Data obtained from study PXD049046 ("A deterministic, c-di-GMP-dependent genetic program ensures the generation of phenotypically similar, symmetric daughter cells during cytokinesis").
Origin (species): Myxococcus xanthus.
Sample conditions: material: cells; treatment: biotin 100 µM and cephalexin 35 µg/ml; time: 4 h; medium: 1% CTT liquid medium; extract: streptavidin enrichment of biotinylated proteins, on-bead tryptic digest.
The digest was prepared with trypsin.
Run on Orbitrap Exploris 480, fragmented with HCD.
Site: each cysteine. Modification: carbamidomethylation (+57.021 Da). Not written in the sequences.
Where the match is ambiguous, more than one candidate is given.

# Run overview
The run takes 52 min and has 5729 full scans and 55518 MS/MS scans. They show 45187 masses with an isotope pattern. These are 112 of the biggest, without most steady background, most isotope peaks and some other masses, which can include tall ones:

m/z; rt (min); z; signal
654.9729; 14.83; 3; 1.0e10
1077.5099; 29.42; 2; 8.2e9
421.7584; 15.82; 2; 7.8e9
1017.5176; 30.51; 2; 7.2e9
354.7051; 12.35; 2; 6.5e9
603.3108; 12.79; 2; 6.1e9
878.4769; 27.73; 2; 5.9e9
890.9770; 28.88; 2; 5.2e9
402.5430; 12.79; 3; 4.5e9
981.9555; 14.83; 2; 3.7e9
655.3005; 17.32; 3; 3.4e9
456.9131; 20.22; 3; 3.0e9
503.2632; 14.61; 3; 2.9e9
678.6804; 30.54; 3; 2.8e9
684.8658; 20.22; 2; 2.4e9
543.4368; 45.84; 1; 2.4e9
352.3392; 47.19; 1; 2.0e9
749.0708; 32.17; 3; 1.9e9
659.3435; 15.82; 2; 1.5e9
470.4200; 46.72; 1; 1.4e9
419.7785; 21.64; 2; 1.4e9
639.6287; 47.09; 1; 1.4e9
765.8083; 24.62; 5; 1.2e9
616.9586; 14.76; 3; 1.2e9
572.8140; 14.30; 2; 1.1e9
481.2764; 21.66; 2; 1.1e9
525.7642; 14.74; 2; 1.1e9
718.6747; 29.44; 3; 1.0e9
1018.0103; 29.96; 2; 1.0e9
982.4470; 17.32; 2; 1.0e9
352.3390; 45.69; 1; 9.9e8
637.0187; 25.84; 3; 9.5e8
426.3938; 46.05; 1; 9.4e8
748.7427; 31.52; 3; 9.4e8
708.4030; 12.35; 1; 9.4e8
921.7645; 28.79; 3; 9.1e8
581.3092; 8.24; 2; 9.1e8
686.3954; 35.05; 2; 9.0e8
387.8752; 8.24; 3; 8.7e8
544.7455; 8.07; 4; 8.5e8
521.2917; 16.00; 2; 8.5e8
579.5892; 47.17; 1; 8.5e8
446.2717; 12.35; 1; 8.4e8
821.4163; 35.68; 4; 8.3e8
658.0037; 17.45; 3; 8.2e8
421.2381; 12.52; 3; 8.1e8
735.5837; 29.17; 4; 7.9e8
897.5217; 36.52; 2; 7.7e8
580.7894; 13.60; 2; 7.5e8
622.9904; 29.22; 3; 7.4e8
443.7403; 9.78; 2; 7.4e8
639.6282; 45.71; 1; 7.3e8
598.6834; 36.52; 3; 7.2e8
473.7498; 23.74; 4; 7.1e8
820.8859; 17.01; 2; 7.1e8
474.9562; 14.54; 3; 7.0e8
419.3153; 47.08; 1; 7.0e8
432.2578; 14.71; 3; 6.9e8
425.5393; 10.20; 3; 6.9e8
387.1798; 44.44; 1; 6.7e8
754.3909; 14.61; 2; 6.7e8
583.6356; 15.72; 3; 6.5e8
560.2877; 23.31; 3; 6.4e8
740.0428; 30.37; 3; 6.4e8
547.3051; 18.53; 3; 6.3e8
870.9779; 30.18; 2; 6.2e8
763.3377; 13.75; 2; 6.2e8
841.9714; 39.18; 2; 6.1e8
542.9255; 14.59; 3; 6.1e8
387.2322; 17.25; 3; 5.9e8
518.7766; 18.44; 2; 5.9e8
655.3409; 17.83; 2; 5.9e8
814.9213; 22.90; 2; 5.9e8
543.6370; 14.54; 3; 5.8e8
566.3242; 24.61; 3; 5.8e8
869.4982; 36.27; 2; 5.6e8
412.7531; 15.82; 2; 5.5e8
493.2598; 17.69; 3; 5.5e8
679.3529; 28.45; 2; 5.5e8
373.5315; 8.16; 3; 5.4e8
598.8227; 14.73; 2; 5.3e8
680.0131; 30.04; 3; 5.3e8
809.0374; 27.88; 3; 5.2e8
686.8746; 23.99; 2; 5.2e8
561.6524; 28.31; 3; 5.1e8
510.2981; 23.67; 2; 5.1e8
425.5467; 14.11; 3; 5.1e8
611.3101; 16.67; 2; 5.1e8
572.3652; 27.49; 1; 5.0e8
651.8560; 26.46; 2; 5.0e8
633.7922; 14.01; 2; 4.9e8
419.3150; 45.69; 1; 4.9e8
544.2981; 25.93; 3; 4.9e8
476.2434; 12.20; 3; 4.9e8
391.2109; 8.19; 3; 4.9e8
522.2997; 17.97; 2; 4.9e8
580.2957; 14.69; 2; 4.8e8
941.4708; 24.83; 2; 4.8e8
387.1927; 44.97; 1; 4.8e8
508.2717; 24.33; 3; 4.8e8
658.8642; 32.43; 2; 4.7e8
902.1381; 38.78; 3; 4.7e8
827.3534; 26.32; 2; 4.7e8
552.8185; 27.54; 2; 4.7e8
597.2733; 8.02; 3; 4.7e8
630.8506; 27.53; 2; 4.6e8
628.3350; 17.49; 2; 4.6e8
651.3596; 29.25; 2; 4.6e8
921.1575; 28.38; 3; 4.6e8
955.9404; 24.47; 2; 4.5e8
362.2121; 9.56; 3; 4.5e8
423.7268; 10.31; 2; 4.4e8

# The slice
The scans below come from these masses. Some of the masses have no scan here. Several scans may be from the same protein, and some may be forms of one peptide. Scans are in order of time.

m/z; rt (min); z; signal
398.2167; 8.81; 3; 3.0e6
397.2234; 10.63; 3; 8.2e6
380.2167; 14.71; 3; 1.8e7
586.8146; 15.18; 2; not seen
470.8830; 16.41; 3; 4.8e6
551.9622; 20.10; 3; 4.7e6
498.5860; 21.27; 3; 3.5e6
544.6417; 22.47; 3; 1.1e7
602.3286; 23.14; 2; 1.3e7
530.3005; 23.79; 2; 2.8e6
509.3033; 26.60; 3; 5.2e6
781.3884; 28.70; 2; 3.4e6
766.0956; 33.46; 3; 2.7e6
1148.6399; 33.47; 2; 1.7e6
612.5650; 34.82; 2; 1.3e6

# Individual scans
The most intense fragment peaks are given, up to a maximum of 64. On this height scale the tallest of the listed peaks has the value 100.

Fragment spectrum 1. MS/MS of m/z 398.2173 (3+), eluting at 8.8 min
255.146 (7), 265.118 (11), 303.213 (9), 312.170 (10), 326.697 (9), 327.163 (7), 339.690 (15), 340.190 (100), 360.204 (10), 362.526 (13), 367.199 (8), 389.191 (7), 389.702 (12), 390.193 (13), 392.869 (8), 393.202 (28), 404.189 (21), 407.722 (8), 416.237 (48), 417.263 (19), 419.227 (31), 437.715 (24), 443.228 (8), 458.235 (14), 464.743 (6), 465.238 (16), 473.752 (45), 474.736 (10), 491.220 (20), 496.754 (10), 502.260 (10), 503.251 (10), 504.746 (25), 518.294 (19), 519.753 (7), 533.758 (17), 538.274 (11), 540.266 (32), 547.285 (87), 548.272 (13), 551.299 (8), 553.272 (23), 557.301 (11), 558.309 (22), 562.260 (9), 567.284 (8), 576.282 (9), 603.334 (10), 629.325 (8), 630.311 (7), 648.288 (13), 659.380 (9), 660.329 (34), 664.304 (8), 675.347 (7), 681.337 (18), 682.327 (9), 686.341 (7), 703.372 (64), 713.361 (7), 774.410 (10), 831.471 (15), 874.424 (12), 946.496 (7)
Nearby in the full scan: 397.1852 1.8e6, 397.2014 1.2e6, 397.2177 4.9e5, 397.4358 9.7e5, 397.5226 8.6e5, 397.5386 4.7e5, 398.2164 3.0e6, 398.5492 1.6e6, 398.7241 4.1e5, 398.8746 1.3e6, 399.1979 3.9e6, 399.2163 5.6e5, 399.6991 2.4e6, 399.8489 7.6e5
Annotated peaks: 419.227 is y4, 518.294 is y5, 703.372 is y7, 831.471 is y8, 416.237 is y8(2+), 946.496 is y9, 473.752 is y9(2+), 547.285 is b5, 675.347 is b6, 774.410 is b7, 629.325 is y6-17, 686.341 is y7-17, 407.722 is y8-17(2+), 464.743 is y9-18(2+), 465.238 is y9-17(2+), 538.274 is y10-18(2+)
Putative IDs:
1. VFDKGQVGQSK	0.99

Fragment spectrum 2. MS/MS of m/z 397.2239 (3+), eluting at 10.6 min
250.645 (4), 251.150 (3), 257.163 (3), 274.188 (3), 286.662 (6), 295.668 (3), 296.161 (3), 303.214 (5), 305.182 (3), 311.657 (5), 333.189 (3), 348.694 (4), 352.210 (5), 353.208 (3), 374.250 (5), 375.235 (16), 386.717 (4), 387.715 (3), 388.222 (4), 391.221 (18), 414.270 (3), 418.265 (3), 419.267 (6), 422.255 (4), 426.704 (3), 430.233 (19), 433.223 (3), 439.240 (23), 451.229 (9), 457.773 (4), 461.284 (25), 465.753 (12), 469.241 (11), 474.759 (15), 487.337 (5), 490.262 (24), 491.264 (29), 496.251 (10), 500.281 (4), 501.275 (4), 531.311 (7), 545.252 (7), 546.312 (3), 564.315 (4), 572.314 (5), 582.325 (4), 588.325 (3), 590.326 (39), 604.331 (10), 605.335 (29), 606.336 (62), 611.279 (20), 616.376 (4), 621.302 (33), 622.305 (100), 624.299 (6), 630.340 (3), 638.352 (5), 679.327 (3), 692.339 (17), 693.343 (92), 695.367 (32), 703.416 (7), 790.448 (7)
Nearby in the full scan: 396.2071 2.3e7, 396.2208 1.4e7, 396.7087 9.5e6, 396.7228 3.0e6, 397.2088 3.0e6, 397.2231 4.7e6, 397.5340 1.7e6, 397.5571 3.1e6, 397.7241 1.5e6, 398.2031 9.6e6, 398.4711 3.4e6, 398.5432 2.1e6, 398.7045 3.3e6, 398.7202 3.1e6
Annotated peaks: 303.214 is y2, 374.250 is y3, 461.284 is y4, 590.326 is y5, 295.668 is y5(2+), 703.416 is y6, 352.210 is y6(2+), 790.448 is y7, 439.240 is y8(2+), 474.759 is y9(2+), 531.311 is y10(2+), 572.314 is y5-18, 286.662 is y5-18(2+), 386.717 is y7-18(2+), 430.233 is y8-18(2+), 465.753 is y9-18(2+), 296.161 is b3-17, 469.241 is b5-18, 582.325 is b6-18, 391.221 is parent-18(3+)
Putative IDs:
1. QIASSIESAKR	0.99

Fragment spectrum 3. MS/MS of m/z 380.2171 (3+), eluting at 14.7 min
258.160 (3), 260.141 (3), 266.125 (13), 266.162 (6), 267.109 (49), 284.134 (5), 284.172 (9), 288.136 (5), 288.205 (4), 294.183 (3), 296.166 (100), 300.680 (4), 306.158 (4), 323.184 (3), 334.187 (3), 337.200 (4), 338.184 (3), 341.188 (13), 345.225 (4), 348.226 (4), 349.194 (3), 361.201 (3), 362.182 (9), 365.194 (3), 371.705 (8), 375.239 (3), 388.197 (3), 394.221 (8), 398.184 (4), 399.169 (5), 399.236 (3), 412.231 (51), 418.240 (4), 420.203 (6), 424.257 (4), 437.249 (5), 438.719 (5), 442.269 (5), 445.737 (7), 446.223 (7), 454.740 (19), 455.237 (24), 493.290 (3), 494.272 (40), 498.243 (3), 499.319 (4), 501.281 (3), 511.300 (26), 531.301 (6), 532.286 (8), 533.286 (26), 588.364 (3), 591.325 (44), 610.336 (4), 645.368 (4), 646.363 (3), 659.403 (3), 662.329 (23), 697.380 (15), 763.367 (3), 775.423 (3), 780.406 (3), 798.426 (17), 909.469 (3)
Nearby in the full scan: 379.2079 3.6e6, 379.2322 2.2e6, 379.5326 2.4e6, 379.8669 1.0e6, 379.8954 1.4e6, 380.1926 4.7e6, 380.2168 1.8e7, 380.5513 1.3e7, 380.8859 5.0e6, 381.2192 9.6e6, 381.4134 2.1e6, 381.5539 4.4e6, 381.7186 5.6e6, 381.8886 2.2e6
Annotated peaks: 284.172 is y2, 412.231 is y4, 511.300 is y5, 697.380 is y6, 349.194 is y6(2+), 798.426 is y7, 442.269 is b4, 266.162 is y2-18, 323.184 is y3-18, 394.221 is y4-18, 494.272 is y5-17, 454.740 is y8-18(2+), 455.237 is y8-17(2+), 424.257 is b4-18, 610.336 is b5-18, 266.125 is int AGH, 365.194 is int VAGH
Putative IDs:
1. VIQTWVAGHK	0.99

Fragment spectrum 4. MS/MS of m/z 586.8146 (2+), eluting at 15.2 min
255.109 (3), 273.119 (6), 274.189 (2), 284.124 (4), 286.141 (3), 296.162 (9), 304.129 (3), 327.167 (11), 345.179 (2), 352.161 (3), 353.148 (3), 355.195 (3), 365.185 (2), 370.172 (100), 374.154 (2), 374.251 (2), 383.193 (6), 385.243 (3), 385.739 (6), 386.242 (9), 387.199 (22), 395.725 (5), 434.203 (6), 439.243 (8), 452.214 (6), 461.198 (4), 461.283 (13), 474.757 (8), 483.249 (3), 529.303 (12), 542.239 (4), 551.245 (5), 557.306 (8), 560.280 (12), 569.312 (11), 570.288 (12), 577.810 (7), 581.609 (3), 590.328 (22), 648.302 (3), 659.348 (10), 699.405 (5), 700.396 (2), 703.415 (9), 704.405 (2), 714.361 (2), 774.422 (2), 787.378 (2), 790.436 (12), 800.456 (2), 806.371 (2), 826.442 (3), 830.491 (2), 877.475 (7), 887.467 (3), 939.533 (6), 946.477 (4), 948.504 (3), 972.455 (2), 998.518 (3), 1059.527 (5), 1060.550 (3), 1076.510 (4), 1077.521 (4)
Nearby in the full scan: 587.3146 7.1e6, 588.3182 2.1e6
Against scan 2, the neutral mass is about 17.04 Da lighter. Recurring here: that scan's y3, y4, y5, y6, y7, y8(2+) and y9(2+).
Annotated peaks: 374.251 is y3, 461.283 is y4, 590.328 is y5, 703.415 is y6, 790.436 is y7, 395.725 is y7(2+), 877.475 is y8, 439.243 is y8(2+), 948.504 is y9, 474.757 is y9(2+), 296.162 is b3, 383.193 is b4, 998.518 is b10, 365.185 is b4-18, 452.214 is b5-18, 355.195 is a4, 577.810 is parent-18(2+)
Putative IDs:
1. [-17.0265]-QIASSIESAKR	0.99

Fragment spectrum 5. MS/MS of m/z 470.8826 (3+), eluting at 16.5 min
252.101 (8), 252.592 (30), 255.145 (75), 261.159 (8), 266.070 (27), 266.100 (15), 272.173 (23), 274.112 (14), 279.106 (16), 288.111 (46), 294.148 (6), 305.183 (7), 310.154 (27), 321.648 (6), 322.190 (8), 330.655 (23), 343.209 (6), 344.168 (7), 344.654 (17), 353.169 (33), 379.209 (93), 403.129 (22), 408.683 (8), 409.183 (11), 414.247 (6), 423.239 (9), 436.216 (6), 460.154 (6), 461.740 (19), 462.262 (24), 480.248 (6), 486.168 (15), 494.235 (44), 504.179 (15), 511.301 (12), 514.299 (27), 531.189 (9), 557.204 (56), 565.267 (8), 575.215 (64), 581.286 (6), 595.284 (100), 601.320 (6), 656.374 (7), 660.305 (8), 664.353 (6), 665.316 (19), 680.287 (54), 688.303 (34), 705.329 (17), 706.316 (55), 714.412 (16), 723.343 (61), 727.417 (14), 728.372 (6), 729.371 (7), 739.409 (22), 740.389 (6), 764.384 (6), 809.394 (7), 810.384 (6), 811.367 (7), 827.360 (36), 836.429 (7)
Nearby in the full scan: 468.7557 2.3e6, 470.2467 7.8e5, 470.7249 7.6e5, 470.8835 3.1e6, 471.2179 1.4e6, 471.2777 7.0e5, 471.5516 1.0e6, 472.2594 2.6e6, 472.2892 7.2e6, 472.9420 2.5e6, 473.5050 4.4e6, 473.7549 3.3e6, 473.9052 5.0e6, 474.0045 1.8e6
Annotated peaks: nothing assigned
Putative IDs: unknown

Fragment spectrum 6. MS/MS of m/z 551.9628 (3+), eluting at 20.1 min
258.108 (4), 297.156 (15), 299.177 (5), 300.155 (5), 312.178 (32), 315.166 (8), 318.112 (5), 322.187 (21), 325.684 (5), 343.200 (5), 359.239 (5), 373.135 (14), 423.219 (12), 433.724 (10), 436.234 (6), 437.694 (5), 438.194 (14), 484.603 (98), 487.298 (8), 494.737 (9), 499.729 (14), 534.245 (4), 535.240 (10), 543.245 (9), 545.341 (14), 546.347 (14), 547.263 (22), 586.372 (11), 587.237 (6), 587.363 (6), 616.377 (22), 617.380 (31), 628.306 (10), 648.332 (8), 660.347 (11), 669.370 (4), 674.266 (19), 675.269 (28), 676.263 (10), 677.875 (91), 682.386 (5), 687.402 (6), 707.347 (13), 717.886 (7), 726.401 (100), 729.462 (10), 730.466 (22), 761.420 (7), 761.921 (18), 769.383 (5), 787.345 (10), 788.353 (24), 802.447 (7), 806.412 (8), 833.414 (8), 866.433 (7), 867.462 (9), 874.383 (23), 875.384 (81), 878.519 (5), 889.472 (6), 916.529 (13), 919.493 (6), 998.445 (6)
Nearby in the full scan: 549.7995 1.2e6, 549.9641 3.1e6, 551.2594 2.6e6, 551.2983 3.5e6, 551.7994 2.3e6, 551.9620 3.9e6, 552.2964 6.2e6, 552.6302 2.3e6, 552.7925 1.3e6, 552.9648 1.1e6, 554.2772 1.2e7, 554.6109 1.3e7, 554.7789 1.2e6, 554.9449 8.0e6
Annotated peaks: 359.239 is y3, 487.298 is y4, 586.372 is y5, 802.447 is y7, 677.875 is y12(2+), 726.401 is y13(2+), 484.603 is y13(3+), 761.921 is y14(2+), 648.332 is b12(2+), 669.370 is y12-17(2+), 717.886 is y13-17(2+)
Putative IDs:
1. MAPPLRADTDVQALR	0.99
Likely also present: DAGEIAGLTVR, 2+, precursor 551.30. Ions: 373.135 is b4, 545.341 is y5, 616.377 is y6, 729.462 is y7

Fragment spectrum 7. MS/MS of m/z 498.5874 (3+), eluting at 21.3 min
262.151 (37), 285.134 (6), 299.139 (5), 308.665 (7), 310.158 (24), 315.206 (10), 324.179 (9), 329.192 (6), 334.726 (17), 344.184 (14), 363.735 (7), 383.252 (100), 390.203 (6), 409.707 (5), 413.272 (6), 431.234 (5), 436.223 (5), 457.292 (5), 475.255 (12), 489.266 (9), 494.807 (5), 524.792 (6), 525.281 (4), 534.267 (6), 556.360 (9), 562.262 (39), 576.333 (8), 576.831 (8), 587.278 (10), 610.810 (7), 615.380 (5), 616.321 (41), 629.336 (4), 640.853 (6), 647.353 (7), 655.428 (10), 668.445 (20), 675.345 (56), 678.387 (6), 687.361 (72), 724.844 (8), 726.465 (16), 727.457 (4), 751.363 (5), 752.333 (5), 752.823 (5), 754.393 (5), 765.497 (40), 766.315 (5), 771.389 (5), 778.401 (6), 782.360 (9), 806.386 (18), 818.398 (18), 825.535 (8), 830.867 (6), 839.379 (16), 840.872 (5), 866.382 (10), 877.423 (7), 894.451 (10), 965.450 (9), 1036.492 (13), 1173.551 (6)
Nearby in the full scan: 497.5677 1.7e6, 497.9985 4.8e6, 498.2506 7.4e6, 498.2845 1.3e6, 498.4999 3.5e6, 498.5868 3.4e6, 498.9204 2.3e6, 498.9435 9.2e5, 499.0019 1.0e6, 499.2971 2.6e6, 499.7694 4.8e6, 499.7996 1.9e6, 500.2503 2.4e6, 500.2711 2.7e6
Annotated peaks: 262.151 is y2, 616.321 is y3, 308.665 is y3(2+), 687.361 is y4, 344.184 is y4(2+), 818.398 is y5, 409.707 is y5(2+), 562.262 is b4, 675.345 is b5, 806.386 is b6, 877.423 is b7, 534.267 is a4, 647.353 is a5
Putative IDs:
1. FREELMAK[+226.0776]SR selected as M+1	0.90

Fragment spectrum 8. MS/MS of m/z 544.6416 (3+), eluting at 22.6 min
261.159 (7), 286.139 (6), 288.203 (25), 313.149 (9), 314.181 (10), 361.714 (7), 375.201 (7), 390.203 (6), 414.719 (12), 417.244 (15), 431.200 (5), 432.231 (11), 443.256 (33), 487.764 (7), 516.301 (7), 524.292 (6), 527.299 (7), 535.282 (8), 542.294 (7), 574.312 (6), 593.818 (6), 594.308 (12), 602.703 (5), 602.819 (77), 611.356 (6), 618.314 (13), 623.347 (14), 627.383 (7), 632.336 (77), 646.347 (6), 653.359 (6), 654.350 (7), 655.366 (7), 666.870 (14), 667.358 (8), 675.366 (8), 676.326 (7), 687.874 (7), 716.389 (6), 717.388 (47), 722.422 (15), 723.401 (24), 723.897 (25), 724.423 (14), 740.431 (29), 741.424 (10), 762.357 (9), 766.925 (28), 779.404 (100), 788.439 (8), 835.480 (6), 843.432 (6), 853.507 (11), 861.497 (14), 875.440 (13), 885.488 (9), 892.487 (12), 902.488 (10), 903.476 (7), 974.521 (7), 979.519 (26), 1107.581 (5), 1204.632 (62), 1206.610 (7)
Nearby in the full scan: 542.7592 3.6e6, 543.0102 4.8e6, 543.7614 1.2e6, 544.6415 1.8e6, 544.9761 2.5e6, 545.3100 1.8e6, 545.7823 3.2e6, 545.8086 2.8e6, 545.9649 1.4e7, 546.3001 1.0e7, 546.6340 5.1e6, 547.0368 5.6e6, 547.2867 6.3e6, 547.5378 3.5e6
Annotated peaks: 288.203 is y2, 417.244 is y3, 632.336 is y5, 779.404 is y6, 390.203 is y6(2+), 892.487 is y7, 979.519 is y8, 1107.581 is y9, 1204.632 is y10, 602.819 is y10(2+), 666.870 is y11(2+), 717.388 is y12(2+), 766.925 is y13(2+), 740.431 is b7, 853.507 is b8, 527.299 is y4-18, 593.818 is y10-18(2+), 594.308 is y10-17(2+), 722.422 is b7-18, 723.401 is b7-17, 361.714 is b7-18(2+), 261.159 is int IF, 313.149 is int PQS
Putative IDs:
1. VVTKPQSIFSQELR	0.99

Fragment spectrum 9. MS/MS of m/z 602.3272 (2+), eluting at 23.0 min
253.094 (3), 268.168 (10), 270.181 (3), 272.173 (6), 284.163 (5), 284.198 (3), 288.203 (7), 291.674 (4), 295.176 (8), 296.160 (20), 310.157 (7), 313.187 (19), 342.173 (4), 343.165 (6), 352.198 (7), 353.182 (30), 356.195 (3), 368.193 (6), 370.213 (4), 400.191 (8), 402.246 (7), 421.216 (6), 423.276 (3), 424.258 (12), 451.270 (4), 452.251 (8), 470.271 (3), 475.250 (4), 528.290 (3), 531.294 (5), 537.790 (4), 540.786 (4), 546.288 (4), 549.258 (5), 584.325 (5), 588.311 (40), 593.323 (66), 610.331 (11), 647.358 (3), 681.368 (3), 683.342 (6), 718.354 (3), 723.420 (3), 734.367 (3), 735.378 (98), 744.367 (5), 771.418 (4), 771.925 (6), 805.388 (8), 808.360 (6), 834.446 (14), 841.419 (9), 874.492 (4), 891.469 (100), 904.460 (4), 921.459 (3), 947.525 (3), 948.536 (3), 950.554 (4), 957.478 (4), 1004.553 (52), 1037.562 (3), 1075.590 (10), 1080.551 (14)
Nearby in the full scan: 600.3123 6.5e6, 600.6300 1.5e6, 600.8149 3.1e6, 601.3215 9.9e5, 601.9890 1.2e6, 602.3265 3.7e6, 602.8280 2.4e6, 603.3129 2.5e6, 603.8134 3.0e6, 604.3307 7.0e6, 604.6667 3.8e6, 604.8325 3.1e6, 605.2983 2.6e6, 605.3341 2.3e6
Annotated peaks: 288.203 is y2, 402.246 is y3, 531.294 is y4, 588.311 is y5, 735.378 is y6, 368.193 is y6(2+), 834.446 is y7, 891.469 is y8, 1004.553 is y9, 1075.590 is y10, 313.187 is b3, 718.354 is y6-17, 295.176 is b3-18, 296.160 is b3-17, 352.198 is b4-18, 353.182 is b4-17, 451.270 is b5-18, 452.251 is b5-17, 593.323 is parent-18(2+), 270.181 is int IGV
Putative IDs:
1. QAIGVFGENLR	0.99

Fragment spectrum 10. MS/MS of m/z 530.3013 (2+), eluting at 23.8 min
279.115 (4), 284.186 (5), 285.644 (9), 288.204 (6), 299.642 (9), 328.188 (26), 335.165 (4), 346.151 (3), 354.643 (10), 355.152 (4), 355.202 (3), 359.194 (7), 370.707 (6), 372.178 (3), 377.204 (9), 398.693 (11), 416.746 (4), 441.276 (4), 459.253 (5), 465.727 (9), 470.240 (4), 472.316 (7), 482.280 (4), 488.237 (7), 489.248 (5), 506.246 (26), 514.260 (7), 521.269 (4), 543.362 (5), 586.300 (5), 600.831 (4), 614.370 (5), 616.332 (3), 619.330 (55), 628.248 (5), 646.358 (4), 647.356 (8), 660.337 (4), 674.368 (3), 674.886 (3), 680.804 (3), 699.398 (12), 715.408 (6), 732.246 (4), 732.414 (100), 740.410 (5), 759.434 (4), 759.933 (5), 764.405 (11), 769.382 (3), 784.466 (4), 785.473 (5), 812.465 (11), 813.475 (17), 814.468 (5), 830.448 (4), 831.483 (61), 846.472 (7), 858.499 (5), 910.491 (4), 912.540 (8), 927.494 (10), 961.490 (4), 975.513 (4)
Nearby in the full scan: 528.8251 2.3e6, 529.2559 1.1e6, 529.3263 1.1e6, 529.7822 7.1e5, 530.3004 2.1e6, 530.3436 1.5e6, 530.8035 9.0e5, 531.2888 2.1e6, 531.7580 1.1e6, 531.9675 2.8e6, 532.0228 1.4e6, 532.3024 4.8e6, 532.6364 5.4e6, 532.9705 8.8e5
Annotated peaks: 377.204 is y3, 506.246 is y4, 619.330 is y5, 732.414 is y6, 831.483 is y7, 328.188 is b3, 441.276 is b4, 359.194 is y3-18, 488.237 is y4-18, 813.475 is y7-18, 372.178 is int LEE
Putative IDs:
1. DLVLLEETK	0.99

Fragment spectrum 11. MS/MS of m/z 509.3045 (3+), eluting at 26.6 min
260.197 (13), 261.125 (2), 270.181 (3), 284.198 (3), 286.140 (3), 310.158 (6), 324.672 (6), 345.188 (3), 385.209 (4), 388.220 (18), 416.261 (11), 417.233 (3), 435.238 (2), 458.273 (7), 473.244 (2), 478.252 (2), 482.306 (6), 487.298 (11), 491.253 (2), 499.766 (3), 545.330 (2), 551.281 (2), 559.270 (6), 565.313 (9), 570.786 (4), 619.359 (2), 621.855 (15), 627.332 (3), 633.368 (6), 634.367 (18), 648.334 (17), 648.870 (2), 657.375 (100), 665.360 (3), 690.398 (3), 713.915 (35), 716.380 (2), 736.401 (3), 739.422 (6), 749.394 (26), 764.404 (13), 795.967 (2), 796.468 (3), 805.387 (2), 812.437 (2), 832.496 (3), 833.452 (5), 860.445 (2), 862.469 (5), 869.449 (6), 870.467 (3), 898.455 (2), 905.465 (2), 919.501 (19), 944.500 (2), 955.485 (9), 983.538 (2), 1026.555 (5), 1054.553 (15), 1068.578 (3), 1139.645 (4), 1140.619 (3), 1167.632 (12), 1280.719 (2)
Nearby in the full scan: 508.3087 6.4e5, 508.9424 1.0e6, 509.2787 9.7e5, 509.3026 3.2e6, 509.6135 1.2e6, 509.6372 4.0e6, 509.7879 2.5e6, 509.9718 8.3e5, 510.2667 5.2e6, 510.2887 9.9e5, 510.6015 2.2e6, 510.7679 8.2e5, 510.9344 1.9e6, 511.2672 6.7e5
Annotated peaks: 260.197 is y2, 545.330 is y5, 565.313 is y10(2+), 621.855 is y11(2+), 657.375 is y12(2+), 713.915 is y13(2+), 284.198 is b3, 1167.632 is b11, 690.398 is b13(2+), 499.766 is y9-18(2+), 1139.645 is a11, 286.140 is int EGV
Putative IDs:
1. VLALLRGEEEGVLK	0.99
Likely also present: VGLDFAGALR, 2+, precursor 509.79. Ions: 270.181 is b3, 385.209 is b4, 416.261 is y4, 487.298 is y5, 634.367 is y6, 749.394 is y7, 919.501 is y9

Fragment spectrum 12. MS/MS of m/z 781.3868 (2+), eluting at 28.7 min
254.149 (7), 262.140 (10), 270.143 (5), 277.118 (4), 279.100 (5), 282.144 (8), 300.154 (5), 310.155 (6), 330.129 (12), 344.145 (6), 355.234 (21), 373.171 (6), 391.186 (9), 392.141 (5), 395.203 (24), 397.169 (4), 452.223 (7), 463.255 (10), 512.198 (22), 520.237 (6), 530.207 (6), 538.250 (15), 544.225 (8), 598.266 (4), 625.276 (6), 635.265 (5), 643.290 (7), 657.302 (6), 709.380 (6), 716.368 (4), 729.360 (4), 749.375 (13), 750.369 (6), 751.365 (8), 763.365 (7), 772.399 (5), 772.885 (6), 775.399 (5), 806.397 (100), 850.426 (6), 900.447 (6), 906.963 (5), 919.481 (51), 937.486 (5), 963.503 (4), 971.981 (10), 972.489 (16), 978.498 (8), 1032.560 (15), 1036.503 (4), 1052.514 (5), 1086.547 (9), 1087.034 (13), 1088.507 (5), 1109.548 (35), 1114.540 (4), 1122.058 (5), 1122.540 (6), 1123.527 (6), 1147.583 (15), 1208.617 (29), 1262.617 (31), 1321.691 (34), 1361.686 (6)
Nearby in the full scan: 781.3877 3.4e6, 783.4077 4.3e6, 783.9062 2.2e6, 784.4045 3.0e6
Annotated peaks: 395.203 is y3, 749.375 is y4, 806.397 is y5, 919.481 is y6, 1032.560 is y7, 1147.583 is y8, 1262.617 is y9, 1361.686 is y10, 300.154 is b3, 530.207 is b5, 643.290 is b6, 282.144 is b3-18, 397.169 is b4-18, 512.198 is b5-18, 625.276 is b6-18, 657.302 is b10-17(2+), 330.129 is int VDD, 344.145 is int DDL
Putative IDs:
1. EAVDDLLGK[+226.0776]YGR	0.90

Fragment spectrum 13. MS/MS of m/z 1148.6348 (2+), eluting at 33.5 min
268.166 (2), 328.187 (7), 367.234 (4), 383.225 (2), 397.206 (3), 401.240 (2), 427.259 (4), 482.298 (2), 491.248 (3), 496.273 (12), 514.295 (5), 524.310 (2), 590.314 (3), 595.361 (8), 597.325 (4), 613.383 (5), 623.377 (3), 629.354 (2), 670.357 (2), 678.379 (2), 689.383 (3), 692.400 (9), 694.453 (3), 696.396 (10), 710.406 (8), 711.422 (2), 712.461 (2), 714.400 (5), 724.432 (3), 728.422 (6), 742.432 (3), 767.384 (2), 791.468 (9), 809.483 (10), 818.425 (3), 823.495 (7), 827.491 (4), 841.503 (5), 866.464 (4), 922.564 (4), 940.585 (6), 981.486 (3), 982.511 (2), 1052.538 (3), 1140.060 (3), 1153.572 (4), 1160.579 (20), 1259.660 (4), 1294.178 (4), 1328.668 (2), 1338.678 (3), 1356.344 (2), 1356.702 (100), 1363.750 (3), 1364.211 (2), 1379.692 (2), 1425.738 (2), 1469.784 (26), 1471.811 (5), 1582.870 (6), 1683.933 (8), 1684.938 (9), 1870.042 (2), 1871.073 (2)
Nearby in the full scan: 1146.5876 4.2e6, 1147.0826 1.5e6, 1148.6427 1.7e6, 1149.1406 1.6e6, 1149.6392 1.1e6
Annotated peaks: 491.248 is y5, 590.314 is y6, 689.383 is y7, 818.425 is y8, 1160.579 is y12, 1259.660 is y13, 1356.702 is y14, 1469.784 is y15, 1582.870 is y16, 1683.933 is y17, 1870.042 is y19, 328.187 is b3, 427.259 is b4, 514.295 is b5, 714.400 is b7, 827.491 is b8, 940.585 is b9, 1338.678 is y14-18, 496.273 is b5-18, 696.396 is b7-18, 809.483 is b8-18, 922.564 is b9-18, 401.240 is int SVTL, 1684.938 is y17 iso1
Putative IDs:
1. VVEVSVTLLPVPSSAEVVDATGK	0.99

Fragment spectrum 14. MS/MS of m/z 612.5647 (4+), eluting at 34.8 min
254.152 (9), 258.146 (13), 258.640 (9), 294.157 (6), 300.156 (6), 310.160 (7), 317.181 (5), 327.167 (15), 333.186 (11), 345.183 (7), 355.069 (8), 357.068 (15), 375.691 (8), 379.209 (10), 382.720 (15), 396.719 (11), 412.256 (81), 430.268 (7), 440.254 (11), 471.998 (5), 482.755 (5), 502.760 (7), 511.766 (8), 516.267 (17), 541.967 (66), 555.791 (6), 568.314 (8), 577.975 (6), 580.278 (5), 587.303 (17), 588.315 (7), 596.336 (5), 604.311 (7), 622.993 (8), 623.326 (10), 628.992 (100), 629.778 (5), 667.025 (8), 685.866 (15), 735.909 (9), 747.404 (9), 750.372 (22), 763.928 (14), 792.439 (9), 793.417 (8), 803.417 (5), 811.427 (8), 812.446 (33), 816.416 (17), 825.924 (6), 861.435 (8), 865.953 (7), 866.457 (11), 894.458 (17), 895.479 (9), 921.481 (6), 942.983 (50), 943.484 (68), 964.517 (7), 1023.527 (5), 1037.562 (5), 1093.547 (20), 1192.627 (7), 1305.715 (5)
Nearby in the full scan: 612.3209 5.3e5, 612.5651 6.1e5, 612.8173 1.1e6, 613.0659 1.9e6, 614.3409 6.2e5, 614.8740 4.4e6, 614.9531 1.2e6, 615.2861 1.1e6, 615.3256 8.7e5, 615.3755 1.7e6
Annotated peaks: nothing assigned
Putative IDs: none found

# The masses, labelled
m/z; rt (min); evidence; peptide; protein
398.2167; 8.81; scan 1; VFDKGQVGQSK; pyrC
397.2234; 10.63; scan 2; QIASSIESAKR; atpF
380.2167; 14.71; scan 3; VIQTWVAGHK; pyrC
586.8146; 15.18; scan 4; [-17.0265]-QIASSIESAKR; atpF
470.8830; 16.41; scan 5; unknown; -
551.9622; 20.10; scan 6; MAPPLRADTDVQALR; pyrC
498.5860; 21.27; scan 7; FREELMAK[+226.0776]SR selected as M+1; atpF
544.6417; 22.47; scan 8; VVTKPQSIFSQELR; S1 RNA binding domain protein (Q1DCH5)
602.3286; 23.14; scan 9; QAIGVFGENLR; S1 RNA binding domain protein (Q1DCH5)
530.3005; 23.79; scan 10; DLVLLEETK; pyrC
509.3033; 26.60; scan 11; VLALLRGEEEGVLK; S1 RNA binding domain protein (Q1DCH5)
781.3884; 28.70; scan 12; EAVDDLLGK[+226.0776]YGR; Predicted DNA-binding protein ribbon-helix-helix domain-containing protein (A0AAE6KTI2)
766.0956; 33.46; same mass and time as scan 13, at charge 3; VVEVSVTLLPVPSSAEVVDATGK; pyrC
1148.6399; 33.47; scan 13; VVEVSVTLLPVPSSAEVVDATGK; pyrC
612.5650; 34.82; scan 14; unknown; -

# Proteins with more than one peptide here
- Scans 1, 3, 6, 10 and 13: 5 peptides of Dihydroorotase (pyrC, Q1D6L8). These scans cover residues 32-54, 221-229, 281-295 and 414-434 of its 437 residues.
- Scans 2, 4 and 7: 2 peptides of ATP synthase subunit b (atpF, Q1DF98). These scans cover residues 52-62 and 99-108 of its 184 residues.
- Scans 8, 9 and 11: 3 peptides of S1 RNA binding domain protein (MXAN_1391, Q1DCH5). These scans cover residues 224-237, 255-268 and 298-308 of its 783 residues.